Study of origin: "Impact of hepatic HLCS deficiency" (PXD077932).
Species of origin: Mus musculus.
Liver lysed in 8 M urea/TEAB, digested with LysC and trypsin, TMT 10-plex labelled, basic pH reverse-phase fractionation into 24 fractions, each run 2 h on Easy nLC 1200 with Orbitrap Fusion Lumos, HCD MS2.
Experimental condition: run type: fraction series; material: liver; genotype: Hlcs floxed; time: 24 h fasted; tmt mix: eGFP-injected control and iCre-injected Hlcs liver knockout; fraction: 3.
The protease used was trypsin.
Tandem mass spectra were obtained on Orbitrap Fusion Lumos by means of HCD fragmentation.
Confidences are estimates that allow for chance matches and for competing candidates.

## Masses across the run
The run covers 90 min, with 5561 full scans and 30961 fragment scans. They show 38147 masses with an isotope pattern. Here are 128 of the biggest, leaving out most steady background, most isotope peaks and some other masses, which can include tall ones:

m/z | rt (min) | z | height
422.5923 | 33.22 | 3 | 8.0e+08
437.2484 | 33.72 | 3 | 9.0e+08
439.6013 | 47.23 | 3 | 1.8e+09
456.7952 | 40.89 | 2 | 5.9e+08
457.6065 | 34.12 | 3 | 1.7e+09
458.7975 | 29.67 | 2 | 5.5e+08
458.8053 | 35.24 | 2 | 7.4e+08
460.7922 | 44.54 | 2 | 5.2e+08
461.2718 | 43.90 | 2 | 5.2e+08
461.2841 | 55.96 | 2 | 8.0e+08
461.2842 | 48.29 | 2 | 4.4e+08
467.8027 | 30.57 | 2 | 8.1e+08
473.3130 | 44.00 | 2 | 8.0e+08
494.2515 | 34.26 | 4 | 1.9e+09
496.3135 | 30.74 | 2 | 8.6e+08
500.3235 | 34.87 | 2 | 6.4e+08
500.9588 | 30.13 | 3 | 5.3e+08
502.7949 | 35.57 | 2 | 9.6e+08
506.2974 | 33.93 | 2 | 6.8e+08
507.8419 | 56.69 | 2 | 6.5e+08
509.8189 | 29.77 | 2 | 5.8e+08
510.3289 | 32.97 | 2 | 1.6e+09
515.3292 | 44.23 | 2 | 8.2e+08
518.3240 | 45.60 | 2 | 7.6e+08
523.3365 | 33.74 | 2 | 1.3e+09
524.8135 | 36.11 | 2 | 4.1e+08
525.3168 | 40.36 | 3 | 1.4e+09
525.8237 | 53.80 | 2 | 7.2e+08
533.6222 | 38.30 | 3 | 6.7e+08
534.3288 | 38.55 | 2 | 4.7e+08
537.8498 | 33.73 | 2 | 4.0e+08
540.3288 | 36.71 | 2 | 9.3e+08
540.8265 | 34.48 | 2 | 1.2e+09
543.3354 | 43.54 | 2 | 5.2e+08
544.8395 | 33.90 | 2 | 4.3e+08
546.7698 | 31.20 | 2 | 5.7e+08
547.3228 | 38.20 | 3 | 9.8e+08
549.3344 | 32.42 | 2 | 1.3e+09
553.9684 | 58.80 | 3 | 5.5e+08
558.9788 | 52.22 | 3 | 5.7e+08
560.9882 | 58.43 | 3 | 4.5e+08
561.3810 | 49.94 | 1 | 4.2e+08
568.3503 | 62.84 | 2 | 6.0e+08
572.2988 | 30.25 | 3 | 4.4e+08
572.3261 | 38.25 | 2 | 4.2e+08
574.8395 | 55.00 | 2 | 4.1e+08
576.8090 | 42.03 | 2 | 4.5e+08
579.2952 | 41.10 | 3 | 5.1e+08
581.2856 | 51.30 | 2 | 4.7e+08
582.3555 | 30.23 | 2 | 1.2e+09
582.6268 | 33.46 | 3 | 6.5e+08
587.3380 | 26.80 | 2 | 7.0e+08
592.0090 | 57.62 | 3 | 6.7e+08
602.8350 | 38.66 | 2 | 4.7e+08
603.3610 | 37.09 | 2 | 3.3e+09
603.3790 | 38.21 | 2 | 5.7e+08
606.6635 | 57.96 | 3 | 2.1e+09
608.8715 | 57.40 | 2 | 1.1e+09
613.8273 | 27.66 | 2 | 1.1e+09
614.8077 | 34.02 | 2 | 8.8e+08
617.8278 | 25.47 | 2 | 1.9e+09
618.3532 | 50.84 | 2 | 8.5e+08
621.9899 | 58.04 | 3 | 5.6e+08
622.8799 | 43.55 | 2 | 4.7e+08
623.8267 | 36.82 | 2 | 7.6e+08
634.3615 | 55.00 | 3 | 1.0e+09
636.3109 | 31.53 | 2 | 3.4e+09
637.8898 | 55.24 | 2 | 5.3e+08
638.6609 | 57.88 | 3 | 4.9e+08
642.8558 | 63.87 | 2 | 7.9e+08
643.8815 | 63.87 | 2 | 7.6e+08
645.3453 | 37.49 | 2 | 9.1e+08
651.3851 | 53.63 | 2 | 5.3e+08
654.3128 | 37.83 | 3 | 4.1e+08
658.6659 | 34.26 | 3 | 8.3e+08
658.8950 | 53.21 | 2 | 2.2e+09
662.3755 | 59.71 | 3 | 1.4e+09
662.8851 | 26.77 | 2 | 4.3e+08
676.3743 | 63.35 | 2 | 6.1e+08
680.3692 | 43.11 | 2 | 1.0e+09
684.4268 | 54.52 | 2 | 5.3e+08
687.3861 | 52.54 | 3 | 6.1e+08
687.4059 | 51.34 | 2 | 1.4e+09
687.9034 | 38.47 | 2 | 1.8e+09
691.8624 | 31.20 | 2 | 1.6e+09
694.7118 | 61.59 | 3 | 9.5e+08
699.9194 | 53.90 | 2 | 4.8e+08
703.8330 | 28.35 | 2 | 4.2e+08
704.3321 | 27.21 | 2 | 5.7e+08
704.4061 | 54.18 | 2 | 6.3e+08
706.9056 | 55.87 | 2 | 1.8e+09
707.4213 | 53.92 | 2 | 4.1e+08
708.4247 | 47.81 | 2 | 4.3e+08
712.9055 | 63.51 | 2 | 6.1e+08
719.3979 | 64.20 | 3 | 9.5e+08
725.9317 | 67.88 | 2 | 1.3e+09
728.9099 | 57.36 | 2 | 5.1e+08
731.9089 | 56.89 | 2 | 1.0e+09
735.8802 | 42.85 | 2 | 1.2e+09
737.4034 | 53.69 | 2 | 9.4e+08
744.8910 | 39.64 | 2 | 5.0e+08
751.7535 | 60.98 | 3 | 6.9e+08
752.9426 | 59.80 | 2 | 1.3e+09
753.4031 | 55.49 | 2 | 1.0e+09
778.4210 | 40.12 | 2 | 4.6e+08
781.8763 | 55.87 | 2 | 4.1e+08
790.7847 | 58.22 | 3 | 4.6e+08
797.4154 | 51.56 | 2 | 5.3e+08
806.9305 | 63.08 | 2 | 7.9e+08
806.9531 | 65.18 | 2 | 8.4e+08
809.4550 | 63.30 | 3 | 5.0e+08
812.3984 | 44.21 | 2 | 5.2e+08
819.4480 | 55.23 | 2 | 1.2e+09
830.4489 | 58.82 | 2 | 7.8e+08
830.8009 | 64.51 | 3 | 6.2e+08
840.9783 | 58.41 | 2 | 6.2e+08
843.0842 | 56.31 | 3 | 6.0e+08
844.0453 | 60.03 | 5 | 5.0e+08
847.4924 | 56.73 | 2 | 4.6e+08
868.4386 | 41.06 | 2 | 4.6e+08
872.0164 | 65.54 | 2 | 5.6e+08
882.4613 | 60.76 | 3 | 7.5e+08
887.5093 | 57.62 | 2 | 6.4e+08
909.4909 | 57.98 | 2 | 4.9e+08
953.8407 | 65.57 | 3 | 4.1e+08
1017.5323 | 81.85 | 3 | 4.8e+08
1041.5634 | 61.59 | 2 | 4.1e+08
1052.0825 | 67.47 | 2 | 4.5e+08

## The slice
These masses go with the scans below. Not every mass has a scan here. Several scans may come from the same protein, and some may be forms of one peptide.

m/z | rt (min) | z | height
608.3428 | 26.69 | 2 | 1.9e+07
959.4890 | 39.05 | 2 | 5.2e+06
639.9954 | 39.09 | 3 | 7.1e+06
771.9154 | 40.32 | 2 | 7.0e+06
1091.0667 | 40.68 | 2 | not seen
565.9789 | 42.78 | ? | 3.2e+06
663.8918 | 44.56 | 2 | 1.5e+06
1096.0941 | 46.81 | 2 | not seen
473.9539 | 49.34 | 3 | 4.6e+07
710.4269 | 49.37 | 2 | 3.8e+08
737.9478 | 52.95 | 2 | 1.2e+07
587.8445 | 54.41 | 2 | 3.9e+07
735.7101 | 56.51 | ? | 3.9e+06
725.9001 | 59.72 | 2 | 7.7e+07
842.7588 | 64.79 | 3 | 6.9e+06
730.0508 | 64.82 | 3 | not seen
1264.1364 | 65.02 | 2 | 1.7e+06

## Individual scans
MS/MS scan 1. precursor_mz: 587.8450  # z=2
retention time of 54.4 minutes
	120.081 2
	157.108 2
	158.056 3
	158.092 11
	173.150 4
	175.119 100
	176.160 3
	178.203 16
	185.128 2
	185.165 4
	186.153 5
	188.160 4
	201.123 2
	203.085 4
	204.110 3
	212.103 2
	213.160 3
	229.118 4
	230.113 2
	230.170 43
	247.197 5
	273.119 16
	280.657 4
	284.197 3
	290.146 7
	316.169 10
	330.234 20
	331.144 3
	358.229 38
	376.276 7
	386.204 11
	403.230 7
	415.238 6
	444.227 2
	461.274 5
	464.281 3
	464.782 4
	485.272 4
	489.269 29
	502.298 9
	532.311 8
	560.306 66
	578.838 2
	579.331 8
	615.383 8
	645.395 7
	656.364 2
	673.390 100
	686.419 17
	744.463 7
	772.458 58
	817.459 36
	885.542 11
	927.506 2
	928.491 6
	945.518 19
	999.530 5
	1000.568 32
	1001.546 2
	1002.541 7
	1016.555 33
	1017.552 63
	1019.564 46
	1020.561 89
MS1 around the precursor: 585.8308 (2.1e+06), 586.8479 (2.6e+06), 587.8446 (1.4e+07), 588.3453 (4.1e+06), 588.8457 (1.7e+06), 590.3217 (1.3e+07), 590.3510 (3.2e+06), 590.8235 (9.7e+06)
Likeliest peptide: (+229.16)-QMALVLDR
ID confidence: almost certain
Also possible: -
What each peak is:
y1 175.119
y2 290.146
y3 403.230
y4 502.298
y5 615.383
y6 686.419
y7 817.459
b1 358.229
b2 489.269
b3 560.306
b4 673.390
b5 772.458
b6 885.542
b7 1000.568
y1-H2O 157.108
y1-NH3 158.092
y2-NH3 273.119
y3-NH3 386.204
y4-NH3 485.272
b4-NH3 656.364
a1 330.234
a2 461.274
a3 532.311
a4 645.395
a5 744.463
precursor-H2O++ 578.838
precursor-NH3++ 579.331
AL internal 185.128
LV-CO internal 185.165
LD-CO internal 201.123
MA internal 203.085
LV internal 213.160
LD internal 229.118
ALV internal 284.197
MAL internal 316.169
MALV internal 415.238
cleaved tag 230.170

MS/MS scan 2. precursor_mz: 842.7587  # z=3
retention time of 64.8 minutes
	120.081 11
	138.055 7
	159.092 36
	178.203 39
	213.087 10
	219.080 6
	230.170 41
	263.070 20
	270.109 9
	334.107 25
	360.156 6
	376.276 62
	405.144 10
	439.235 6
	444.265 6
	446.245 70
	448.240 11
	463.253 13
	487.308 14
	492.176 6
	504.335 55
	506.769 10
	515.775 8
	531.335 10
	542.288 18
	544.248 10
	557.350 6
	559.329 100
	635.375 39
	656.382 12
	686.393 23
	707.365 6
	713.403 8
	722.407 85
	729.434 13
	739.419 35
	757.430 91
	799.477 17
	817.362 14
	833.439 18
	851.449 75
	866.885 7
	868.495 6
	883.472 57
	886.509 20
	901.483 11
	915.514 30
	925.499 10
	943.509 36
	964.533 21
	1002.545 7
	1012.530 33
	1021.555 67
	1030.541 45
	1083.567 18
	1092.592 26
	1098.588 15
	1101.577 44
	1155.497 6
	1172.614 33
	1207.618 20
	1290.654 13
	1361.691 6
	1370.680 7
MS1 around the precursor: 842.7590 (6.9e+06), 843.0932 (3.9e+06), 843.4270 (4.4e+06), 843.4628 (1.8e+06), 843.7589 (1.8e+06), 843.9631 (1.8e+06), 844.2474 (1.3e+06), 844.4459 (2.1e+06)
Likeliest peptide: (+229.16)-TDLPTWSAAM(+15.99)DAGLESMQK(+229.16)
ID confidence: almost certain
Also possible: -
What each peak is:
y1 376.276
y2 504.335
y3 635.375
y4 722.407
y5 851.449
y6 964.533
y7 1021.555
y8 1092.592
y9 1207.618
b2 446.245
b3 559.329
b4 656.382
b5 757.430
b6 943.509
b7 1030.541
b8 1101.577
b9 1172.614
y2-NH3 487.308
y5-H2O 833.439
y10-CH4SO 1290.654
y11-CH4SO 1361.691
b5-H2O 739.419
b6-H2O 925.499
b7-H2O 1012.530
b8-H2O 1083.567
b11-CH4SO 1370.680
a3 531.335
a5 729.434
a6 915.514
a7 1002.545
AM(+15.99) internal 219.080
M(+15.99)D internal 263.070
AM(+15.99)D internal 334.107
AAM(+15.99)D internal 405.144
immonium W 159.092
cleaved tag 230.170

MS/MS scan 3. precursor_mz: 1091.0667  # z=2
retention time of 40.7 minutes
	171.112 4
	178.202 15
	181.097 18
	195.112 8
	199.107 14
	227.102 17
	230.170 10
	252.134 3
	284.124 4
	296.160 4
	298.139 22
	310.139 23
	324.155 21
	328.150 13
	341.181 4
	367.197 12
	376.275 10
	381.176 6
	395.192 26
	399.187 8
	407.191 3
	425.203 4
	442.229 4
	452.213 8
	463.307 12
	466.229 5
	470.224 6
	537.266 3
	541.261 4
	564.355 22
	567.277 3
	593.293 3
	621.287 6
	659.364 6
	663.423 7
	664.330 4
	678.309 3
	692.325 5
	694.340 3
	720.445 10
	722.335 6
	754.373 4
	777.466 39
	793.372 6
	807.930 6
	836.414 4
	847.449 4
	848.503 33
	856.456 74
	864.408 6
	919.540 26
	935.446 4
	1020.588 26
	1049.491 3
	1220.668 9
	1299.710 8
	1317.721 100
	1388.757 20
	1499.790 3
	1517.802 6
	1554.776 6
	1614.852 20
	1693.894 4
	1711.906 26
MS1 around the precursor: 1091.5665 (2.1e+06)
Likeliest peptide: AAPTEPPEAPEATAAGGVTSK(+229.16)
ID confidence: almost certain
Also possible: -
What each peak is:
y1 376.275
y2 463.307
y3 564.355
y4 663.423
y5 720.445
y6 777.466
y7 848.503
y8 919.540
y9 1020.588
y11 1220.668
y12 1317.721
y12++ 659.364
y13 1388.757
y14 1517.802
y15 1614.852
y15++ 807.930
y16 1711.906
y16++ 856.456
b4 341.181
b5 470.224
b6 567.277
b7 664.330
b8 793.372
b9 864.408
y12-H2O 1299.710
y14-H2O 1499.790
y16-H2O 1693.894
y16-H2O++ 847.449
b5-H2O 452.213
a5 442.229
a9 836.414
PT-CO internal 171.112
PT-H2O internal 181.097
PP internal 195.112
PT internal 199.107
EP internal 227.102
PEA internal 298.139
PTE-H2O internal 310.139
EPP internal 324.155
PTE internal 328.150
PPEA internal 395.192
APTE internal 399.187
PTEP internal 425.203
PEATAA internal 541.261
PPEAPE internal 621.287
cleaved tag 230.170

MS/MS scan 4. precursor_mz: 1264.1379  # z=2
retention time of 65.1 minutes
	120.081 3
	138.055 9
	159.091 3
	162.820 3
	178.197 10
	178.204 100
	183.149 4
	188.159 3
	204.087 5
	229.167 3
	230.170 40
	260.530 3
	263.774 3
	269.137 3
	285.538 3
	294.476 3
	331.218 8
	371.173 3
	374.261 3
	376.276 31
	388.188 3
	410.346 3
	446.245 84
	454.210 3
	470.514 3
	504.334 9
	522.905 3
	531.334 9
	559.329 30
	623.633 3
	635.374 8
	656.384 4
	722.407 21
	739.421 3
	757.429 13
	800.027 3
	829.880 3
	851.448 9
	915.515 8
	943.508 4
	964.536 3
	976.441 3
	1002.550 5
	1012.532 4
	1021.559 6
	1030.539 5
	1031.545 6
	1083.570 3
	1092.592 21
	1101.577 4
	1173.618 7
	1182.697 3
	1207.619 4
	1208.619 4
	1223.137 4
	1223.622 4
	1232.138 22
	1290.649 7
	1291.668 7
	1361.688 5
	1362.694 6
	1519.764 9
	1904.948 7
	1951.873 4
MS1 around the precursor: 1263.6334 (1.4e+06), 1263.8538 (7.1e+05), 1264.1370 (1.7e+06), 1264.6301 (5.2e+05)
Likeliest peptide: (+229.16)-TDLPTWSAAM(+15.99)DAGLESMQK(+229.16) selected as M+1
ID confidence: almost certain
Also possible: -
What each peak is:
y1 376.276
y2 504.334
y3 635.374
y4 722.407
y5 851.448
y6 964.536
y7 1021.559
y8 1092.592
y9 1207.619
b1 331.218
b2 446.245
b3 559.329
b4 656.384
b5 757.429
b6 943.508
b7 1030.539
b8 1101.577
y10-CH4SO 1290.649
y11-CH4SO 1361.688
y13-CH4SO 1519.764
b5-H2O 739.421
b7-H2O 1012.532
b8-H2O 1083.570
a3 531.334
a6 915.515
a7 1002.550
immonium W 159.091
cleaved tag 230.170
b7 isotope 1031.545
y9 isotope 1208.619
y11-CH4SO isotope 1362.694

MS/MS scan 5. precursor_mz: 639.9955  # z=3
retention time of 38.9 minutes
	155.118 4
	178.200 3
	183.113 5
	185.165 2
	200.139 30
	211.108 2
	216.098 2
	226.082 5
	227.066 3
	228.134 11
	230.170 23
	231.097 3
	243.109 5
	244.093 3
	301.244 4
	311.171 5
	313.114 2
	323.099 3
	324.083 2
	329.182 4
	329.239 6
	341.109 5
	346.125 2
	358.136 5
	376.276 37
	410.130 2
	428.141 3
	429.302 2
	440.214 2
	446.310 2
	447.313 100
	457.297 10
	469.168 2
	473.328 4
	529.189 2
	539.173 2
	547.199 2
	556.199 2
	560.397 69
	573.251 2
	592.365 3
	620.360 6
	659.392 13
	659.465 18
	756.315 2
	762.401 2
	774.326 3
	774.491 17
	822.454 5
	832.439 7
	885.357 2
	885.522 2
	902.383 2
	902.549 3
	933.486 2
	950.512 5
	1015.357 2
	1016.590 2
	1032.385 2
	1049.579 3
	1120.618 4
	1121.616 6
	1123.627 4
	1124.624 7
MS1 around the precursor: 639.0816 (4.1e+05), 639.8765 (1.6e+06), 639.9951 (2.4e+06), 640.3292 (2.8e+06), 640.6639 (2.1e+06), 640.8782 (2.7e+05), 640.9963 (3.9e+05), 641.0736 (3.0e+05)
Likeliest peptide: NLTEDNSQNQDVIAK(+229.16)
ID confidence: almost certain
Also possible: -
What each peak is:
y1 376.276
y2 447.313
y3 560.397
y4 659.465
y5 774.491
y6 902.549
y7 1016.590
b2 228.134
b3 329.182
b5 573.251
b7 774.326
b8 902.383
y2-H2O 429.302
y6-NH3 885.522
b2-NH3 211.108
b3-H2O 311.171
b4-H2O 440.214
b7-H2O 756.315
b8-NH3 885.357
a2 200.139
SQ internal 216.098
TE internal 231.097
QN internal 243.109
QD internal 244.093
TED internal 346.125
NQD internal 358.136
cleaved tag 230.170

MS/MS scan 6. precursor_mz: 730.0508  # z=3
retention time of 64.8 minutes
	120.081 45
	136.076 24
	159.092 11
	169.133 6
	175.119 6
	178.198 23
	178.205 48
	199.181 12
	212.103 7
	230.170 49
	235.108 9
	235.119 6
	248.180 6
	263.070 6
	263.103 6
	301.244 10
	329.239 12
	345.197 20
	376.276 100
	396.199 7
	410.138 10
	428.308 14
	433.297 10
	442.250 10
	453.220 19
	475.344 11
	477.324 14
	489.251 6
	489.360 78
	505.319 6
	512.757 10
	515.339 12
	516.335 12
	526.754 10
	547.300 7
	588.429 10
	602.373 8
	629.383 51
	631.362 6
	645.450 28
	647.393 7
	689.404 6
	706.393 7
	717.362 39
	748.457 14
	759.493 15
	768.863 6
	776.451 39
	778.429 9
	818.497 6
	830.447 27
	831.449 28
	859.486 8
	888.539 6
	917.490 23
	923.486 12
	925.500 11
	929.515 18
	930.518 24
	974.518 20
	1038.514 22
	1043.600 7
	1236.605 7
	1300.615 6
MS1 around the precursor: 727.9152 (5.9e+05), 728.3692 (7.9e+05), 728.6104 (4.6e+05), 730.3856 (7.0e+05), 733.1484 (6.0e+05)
Likeliest peptide: (+229.16)-VVSNFM(+15.99)DFDENGVLK(+229.16)
ID confidence: almost certain
Also possible: -
What each peak is:
y1 376.276
y2 489.360
y3 588.429
y4 645.450
y5 759.493
y6 888.539
b1 329.239
b2 428.308
b3 515.339
b4 629.383
b5 776.451
b6 923.486
b7 1038.514
b9 1300.615
b6-CH4SO 859.486
b7-CH4SO 974.518
b9-CH4SO 1236.605
a1 301.244
a5 748.457
DF-CO internal 235.108
M(+15.99)D internal 263.070
DF internal 263.103
FM(+15.99)D internal 410.138
immonium F 120.081
cleaved tag 230.170

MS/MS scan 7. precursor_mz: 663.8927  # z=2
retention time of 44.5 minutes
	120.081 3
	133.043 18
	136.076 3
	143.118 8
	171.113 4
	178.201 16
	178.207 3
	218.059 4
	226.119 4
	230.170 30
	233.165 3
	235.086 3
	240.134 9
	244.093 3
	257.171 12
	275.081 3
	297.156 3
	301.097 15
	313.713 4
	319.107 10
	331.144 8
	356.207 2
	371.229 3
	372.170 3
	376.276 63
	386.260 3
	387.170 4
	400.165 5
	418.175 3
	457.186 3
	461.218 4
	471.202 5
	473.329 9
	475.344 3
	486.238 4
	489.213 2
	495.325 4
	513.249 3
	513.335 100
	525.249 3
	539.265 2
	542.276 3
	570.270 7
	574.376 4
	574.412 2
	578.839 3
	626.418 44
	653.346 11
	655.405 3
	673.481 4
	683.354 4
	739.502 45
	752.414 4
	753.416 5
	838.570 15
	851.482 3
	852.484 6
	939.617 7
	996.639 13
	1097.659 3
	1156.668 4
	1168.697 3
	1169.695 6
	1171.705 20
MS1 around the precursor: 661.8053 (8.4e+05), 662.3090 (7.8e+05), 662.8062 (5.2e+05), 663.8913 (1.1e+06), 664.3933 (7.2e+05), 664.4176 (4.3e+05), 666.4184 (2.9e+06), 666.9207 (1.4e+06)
Likeliest peptide: GLC(+57.02)GTVLIHK(+229.16)
ID confidence: almost certain
Also possible: -
What each peak is:
y1 376.276
y2 513.335
y3 626.418
y4 739.502
y5 838.570
y6 939.617
y7 996.639
y8 1156.668
y8++ 578.839
b2 171.113
b3 331.144
b5 489.213
y2-H2O 495.325
b5-H2O 471.202
b6-H2O 570.270
b7-H2O 683.354
a2 143.118
a5 461.218
C(+57.02)G internal 218.059
C(+57.02)GT-H2O internal 301.097
C(+57.02)GT internal 319.107
GTVL internal 371.229
C(+57.02)GTV internal 418.175
immonium C(cam) 133.043
cleaved tag 230.170

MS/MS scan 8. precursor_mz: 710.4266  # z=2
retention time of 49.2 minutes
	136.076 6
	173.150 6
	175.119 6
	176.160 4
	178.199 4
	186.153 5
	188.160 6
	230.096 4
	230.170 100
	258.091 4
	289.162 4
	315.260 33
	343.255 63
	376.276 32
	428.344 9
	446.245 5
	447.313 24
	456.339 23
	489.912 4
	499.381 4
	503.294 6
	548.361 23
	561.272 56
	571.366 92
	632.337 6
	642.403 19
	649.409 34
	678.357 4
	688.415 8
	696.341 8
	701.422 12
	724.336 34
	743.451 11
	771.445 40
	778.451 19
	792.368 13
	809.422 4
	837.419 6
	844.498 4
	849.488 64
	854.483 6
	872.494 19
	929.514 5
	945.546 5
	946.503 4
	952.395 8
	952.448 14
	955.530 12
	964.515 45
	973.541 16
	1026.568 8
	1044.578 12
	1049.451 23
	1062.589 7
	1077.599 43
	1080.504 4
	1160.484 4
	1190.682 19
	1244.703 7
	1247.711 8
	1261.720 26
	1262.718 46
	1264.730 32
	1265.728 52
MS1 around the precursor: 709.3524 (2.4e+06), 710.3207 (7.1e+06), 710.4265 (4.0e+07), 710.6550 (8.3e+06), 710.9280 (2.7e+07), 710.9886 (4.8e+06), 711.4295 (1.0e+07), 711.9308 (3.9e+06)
Likeliest peptide: (+229.16)-LIDAETTAK(+229.16)
ID confidence: almost certain
Also possible: -
What each peak is:
y1 376.276
y2 447.313
y3 548.361
y4 649.409
y5 778.451
y6 849.488
y7 964.515
y8 1077.599
b1 343.255
b2 456.339
b3 571.366
b4 642.403
b5 771.445
b6 872.494
b7 973.541
b8 1044.578
y7-H2O 946.503
b6-H2O 854.483
b7-H2O 955.530
b8-H2O 1026.568
a1 315.260
a2 428.344
a5 743.451
a6 844.498
a7 945.546
precursor-H2O++ 701.422
cleaved tag 230.170
Probably mixed in: (+229.16)-TDDYLDQPC(+57.02)C(+57.02)ETINR (3+), giving y1 175.119, y2 289.162, b2 446.245, y4 503.294, b3 561.272, y5 632.337, b4 724.336, y6 792.368, b5 837.419, y7 952.395, b6 952.448, y8 1049.451, b7 1080.504

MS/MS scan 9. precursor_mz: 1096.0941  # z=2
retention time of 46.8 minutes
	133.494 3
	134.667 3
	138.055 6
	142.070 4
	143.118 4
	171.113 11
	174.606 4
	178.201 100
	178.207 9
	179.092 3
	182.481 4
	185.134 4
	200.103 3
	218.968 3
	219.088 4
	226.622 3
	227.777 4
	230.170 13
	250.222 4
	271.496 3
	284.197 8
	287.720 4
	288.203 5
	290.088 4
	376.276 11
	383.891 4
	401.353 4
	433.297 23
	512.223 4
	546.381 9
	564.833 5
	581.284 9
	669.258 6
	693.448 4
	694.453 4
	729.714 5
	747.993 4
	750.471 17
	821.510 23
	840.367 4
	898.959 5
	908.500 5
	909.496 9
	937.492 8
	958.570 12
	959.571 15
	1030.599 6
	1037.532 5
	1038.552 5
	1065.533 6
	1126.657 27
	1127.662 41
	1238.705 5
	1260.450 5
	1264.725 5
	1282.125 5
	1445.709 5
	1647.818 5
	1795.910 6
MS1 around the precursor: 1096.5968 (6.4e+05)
Likeliest peptide: VALLSGGGSGHEPAHAGFIGK(+229.16)
ID confidence: almost certain
Also possible: -
What each peak is:
y1 376.276
y2 433.297
y3 546.381
y4 693.448
y5 750.471
y6 821.510
y7 958.570
y9 1126.657
b2 171.113
b3 284.197
b12 1065.533
a2 143.118
a12 1037.532
PAHAGF internal 581.284
cleaved tag 230.170

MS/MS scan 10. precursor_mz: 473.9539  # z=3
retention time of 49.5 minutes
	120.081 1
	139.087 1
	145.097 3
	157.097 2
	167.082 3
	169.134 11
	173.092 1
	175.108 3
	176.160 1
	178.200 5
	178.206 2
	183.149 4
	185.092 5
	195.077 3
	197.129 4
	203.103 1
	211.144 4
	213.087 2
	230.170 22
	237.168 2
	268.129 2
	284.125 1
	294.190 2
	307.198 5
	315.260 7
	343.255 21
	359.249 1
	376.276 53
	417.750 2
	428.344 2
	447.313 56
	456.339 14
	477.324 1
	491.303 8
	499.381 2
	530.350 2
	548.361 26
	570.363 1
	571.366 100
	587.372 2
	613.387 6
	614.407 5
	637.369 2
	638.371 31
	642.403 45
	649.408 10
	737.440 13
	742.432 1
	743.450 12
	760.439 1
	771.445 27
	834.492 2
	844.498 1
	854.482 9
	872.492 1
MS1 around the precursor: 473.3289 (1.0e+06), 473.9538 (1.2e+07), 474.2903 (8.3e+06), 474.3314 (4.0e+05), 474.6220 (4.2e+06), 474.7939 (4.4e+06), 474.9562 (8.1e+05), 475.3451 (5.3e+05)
Same neutral mass as scan 8, in a different charge state and at about the same time. Shared peaks include that scan's b3, b4, b5, b6, y1, y2, y3 and y4.
Likeliest peptide: (+229.16)-LIDAETTAK(+229.16)
ID confidence: almost certain
Also possible: -
What each peak is:
y1 376.276
y2 447.313
y3 548.361
y4 649.408
b1 343.255
b2 456.339
b3 571.366
b4 642.403
b5 771.445
b6 872.492
y1-NH3 359.249
y3-H2O 530.350
y5-H2O 760.439
b6-H2O 854.482
a1 315.260
a2 428.344
a4 614.407
a5 743.450
a6 844.498
TA-CO internal 145.097
TA internal 173.092
TT-CO internal 175.108
TT-H2O internal 185.092
TT internal 203.103
cleaved tag 230.170

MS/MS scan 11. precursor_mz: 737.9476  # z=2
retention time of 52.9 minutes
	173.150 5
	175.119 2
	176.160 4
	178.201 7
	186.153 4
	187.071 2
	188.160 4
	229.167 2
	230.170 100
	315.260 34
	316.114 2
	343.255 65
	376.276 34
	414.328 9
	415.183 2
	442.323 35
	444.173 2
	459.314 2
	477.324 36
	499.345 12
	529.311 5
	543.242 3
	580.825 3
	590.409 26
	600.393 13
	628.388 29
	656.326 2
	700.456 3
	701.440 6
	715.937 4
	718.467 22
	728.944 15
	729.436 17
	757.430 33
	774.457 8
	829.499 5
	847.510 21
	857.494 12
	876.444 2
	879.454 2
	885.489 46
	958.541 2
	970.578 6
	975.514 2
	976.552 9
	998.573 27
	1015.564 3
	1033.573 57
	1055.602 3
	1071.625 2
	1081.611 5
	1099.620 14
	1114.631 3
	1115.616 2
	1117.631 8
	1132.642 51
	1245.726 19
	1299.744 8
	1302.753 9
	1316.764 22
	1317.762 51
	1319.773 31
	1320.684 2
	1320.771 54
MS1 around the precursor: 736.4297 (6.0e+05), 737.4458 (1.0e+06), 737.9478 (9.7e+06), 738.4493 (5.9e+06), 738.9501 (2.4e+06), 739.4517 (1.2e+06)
Likeliest peptide: (+229.16)-LVGEEQLTK(+229.16)
ID confidence: almost certain
Also possible: -
What each peak is:
y1 376.276
y2 477.324
y3 590.409
y4 718.467
y5 847.510
y6 976.552
y7 1033.573
y8 1132.642
b1 343.255
b2 442.323
b3 499.345
b4 628.388
b5 757.430
b6 885.489
b7 998.573
b8 1099.620
y2-H2O 459.314
y4-H2O 700.456
y4-NH3 701.440
y5-H2O 829.499
y6-H2O 958.541
y7-H2O 1015.564
y8-H2O 1114.631
y8-NH3 1115.616
b8-H2O 1081.611
a1 315.260
a2 414.328
a4 600.393
a6 857.494
a7 970.578
a8 1071.625
precursor-H2O++ 728.944
precursor-NH3++ 729.436
GE internal 187.071
GEE internal 316.114
VGEE internal 415.183
GEEQ internal 444.173
cleaved tag 230.170

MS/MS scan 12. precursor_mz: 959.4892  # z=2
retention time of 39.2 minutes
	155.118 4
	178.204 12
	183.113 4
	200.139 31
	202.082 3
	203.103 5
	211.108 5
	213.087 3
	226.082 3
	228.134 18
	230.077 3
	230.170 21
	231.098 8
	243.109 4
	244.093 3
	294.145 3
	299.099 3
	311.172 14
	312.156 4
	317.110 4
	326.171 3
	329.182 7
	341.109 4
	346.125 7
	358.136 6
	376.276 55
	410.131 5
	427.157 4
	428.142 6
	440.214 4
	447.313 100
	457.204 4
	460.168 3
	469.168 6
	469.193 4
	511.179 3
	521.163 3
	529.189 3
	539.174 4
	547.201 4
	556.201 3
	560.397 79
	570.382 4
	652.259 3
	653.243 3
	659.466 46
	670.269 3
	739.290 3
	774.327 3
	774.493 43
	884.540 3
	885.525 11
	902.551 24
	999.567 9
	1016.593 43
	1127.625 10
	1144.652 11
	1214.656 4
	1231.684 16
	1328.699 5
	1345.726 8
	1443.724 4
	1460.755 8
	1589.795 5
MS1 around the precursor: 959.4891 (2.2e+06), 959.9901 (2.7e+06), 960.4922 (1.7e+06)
Same neutral mass as scan 5, in a different charge state and at about the same time. Shared peaks include scan 5's b7, y1, y2, y3, y4, y5, y6 and y7.
Likeliest peptide: NLTEDNSQNQDVIAK(+229.16)
ID confidence: almost certain
Also possible: -
What each peak is:
y1 376.276
y2 447.313
y3 560.397
y4 659.466
y5 774.493
y6 902.551
y7 1016.593
y8 1144.652
y9 1231.684
y10 1345.726
y11 1460.755
y12 1589.795
b2 228.134
b3 329.182
b7 774.327
y6-H2O 884.540
y6-NH3 885.525
y7-NH3 999.567
y8-NH3 1127.625
y9-NH3 1214.656
y10-NH3 1328.699
y11-NH3 1443.724
b2-NH3 211.108
b3-H2O 311.172
b3-NH3 312.156
b4-H2O 440.214
b6-NH3 670.269
a2 200.139
NS internal 202.082
TE-CO internal 203.103
TE-H2O internal 213.087
DN internal 230.077
TE internal 231.098
QN internal 243.109
QD internal 244.093
DNS-H2O internal 299.099
DNS internal 317.110
TED internal 346.125
NQD internal 358.136
NQDV internal 457.204
TEDN internal 460.168
cleaved tag 230.170

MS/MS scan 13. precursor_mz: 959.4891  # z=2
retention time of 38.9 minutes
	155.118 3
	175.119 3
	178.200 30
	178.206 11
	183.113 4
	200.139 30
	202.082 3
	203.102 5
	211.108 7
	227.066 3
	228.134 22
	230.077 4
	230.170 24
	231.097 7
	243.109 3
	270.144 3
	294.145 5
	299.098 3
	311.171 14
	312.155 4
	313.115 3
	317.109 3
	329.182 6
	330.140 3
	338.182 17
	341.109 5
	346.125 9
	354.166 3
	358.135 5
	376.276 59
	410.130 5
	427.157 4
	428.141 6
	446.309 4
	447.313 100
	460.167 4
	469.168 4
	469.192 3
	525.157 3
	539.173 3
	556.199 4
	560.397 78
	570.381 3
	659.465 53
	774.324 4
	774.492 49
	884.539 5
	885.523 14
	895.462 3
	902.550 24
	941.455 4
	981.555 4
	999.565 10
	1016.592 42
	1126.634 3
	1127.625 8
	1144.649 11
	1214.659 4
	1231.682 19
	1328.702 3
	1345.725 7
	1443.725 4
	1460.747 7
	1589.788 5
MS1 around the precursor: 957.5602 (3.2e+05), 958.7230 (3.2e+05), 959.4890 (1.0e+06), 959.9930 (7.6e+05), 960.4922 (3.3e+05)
Same precursor as scan 12 and at about the same time. Shared peaks include scan 12's y5, y6, y7, y8, y9, y10, y11 and y12.
Likeliest peptide: NLTEDNSQNQDVIAK(+229.16)
ID confidence: almost certain
Also possible: -
What each peak is:
y1 376.276
y2 447.313
y3 560.397
y4 659.465
y5 774.492
y6 902.550
y7 1016.592
y8 1144.649
y9 1231.682
y10 1345.725
y11 1460.747
y12 1589.788
b2 228.134
b3 329.182
b7 774.324
y6-H2O 884.539
y6-NH3 885.523
y7-NH3 999.565
y8-H2O 1126.634
y8-NH3 1127.625
y9-NH3 1214.659
y10-NH3 1328.702
y11-NH3 1443.725
b2-NH3 211.108
b3-H2O 311.171
b3-NH3 312.155
a2 200.139
NS internal 202.082
TE-CO internal 203.102
DN internal 230.077
TE internal 231.097
QN internal 243.109
DNS-H2O internal 299.098
DNS internal 317.109
NSQ internal 330.140
TED internal 346.125
NQD internal 358.135
TEDN internal 460.167
cleaved tag 230.170

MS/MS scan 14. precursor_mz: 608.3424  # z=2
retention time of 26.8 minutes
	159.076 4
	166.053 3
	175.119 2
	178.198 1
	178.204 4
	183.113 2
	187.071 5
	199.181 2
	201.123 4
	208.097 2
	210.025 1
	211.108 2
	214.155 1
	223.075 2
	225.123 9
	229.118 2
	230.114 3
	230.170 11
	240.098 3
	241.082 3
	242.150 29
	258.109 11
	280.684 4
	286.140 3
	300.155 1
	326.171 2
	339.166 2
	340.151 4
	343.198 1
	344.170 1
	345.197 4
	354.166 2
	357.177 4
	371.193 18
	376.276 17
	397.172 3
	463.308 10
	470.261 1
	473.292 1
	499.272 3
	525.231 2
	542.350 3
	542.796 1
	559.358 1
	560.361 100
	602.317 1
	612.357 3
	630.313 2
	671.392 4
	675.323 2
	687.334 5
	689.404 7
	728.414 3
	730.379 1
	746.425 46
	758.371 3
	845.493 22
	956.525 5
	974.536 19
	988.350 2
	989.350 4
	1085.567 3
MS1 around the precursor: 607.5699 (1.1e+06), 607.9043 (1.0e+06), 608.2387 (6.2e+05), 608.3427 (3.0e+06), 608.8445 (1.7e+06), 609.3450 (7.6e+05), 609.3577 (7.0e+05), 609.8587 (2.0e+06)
Likeliest peptide: IQEVGEPSK(+229.16)
ID confidence: almost certain
Also possible: -
What each peak is:
y1 376.276
y2 463.308
y3 560.361
y4 689.404
y5 746.425
y6 845.493
y7 974.536
b2 242.150
b3 371.193
b4 470.261
y3-H2O 542.350
y4-H2O 671.392
y5-H2O 728.414
y7-H2O 956.525
y8-NH3 1085.567
y8-H2O++ 542.796
b2-NH3 225.123
b3-NH3 354.166
a2 214.155
a3 343.198
GE-CO internal 159.076
GE internal 187.071
EV-CO internal 201.123
EV-H2O internal 211.108
EV internal 229.118
QE-CO internal 230.114
QE-H2O internal 240.098
QE internal 258.109
EVG internal 286.140
QEV-H2O internal 339.166
QEV internal 357.177
cleaved tag 230.170

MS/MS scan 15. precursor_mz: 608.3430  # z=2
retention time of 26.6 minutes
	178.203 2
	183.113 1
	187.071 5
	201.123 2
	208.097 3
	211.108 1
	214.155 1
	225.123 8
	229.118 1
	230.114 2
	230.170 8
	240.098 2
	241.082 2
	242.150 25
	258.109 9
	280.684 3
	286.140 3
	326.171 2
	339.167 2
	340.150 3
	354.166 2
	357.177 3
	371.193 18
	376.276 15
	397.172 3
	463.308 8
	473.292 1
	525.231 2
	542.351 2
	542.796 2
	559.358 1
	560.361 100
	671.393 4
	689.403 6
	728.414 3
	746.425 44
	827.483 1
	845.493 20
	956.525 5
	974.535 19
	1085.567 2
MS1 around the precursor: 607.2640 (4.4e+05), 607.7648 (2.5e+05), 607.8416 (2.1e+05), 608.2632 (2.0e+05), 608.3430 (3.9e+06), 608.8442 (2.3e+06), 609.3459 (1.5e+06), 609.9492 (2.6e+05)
The same precursor as scan 14 and at about the same time. The peaks in common include scan 14's b3, y1, y2, y3, y4, y5, y6 and y7.
Likeliest peptide: IQEVGEPSK(+229.16)
ID confidence: almost certain
Also possible: -
What each peak is:
y1 376.276
y2 463.308
y3 560.361
y4 689.403
y5 746.425
y6 845.493
y7 974.535
b2 242.150
b3 371.193
y3-H2O 542.351
y4-H2O 671.393
y5-H2O 728.414
y6-H2O 827.483
y7-H2O 956.525
y8-NH3 1085.567
y8-H2O++ 542.796
b2-NH3 225.123
b3-NH3 354.166
a2 214.155
GE internal 187.071
EV-CO internal 201.123
EV-H2O internal 211.108
EV internal 229.118
QE-CO internal 230.114
QE-H2O internal 240.098
QE internal 258.109
EVG internal 286.140
QEV-H2O internal 339.167
QEV internal 357.177
cleaved tag 230.170

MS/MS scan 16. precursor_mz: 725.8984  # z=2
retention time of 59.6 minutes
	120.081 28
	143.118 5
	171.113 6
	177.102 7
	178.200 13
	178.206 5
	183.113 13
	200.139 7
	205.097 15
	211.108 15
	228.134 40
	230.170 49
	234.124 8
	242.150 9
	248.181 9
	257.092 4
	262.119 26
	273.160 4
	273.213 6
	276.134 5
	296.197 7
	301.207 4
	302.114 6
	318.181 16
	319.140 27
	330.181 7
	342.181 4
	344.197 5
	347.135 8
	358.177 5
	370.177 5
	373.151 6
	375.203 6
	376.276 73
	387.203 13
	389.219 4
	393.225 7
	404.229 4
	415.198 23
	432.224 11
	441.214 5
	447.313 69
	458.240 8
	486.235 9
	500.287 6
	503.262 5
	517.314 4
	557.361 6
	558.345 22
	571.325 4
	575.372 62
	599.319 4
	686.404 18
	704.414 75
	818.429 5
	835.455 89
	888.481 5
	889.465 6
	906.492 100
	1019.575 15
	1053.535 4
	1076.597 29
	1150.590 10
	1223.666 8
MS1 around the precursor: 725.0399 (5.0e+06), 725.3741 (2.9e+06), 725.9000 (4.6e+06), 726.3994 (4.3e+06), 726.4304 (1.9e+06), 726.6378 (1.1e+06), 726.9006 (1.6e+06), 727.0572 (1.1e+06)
Likeliest peptide: LNFGLAMEQAK(+229.16)
ID confidence: almost certain
Also possible: -
What each peak is:
y1 376.276
y2 447.313
y3 575.372
y4 704.414
y5 835.455
y6 906.492
y7 1019.575
y8 1076.597
y9 1223.666
b2 228.134
b3 375.203
b4 432.224
y3-H2O 557.361
y3-NH3 558.345
y4-H2O 686.404
y5-NH3 818.429
y6-H2O 888.481
y6-NH3 889.465
b2-NH3 211.108
b3-NH3 358.177
b4-NH3 415.198
b6-NH3 599.319
a2 200.139
a4 404.229
GL-CO internal 143.118
GL internal 171.113
FG-CO internal 177.102
FG internal 205.097
NF-CO internal 234.124
GLA internal 242.150
NF internal 262.119
FGL internal 318.181
NFG internal 319.140
FGLA internal 389.219
immonium F 120.081
cleaved tag 230.170

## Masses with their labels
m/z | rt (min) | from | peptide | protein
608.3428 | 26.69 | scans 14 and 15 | IQEVGEPSK(+229.16) | Sec62
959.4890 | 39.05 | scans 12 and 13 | NLTEDNSQNQDVIAK(+229.16) | Atxn10
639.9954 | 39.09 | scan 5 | NLTEDNSQNQDVIAK(+229.16) | Atxn10
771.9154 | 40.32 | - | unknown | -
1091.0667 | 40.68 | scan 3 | AAPTEPPEAPEATAAGGVTSK(+229.16) | Tkfc
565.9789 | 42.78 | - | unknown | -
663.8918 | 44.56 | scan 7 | GLC(+57.02)GTVLIHK(+229.16) | Tkfc
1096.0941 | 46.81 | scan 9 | VALLSGGGSGHEPAHAGFIGK(+229.16) | Tkfc
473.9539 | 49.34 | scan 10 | (+229.16)-LIDAETTAK(+229.16) | Tkfc
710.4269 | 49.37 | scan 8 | (+229.16)-LIDAETTAK(+229.16) | Tkfc
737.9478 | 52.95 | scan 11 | (+229.16)-LVGEEQLTK(+229.16) | Atxn10
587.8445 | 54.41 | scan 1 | (+229.16)-QMALVLDR | Tkfc
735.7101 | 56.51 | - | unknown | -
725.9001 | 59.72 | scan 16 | LNFGLAMEQAK(+229.16) | Tkfc
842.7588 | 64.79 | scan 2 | (+229.16)-TDLPTWSAAM(+15.99)DAGLESMQK(+229.16) | Tkfc
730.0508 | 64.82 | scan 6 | (+229.16)-VVSNFM(+15.99)DFDENGVLK(+229.16) | Nt5c3a
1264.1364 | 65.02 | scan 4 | (+229.16)-TDLPTWSAAM(+15.99)DAGLESMQK(+229.16) selected as M+1 | Tkfc

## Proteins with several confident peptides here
- Scans 1, 2, 3, 4, 7, 8, 9, 10 and 16: 7 peptides of Triokinase/FMN cyclase (Tkfc, Q8VC30). These scans cover residues 49-69, 116-126, 153-162, 326-334, 352-380 and 466-484 of its 578 residues.
- Scans 5, 11, 12 and 13: 2 peptides of Ataxin-10 (Atxn10, P28658). These scans cover residues 254-262 and 424-438 of its 475 residues.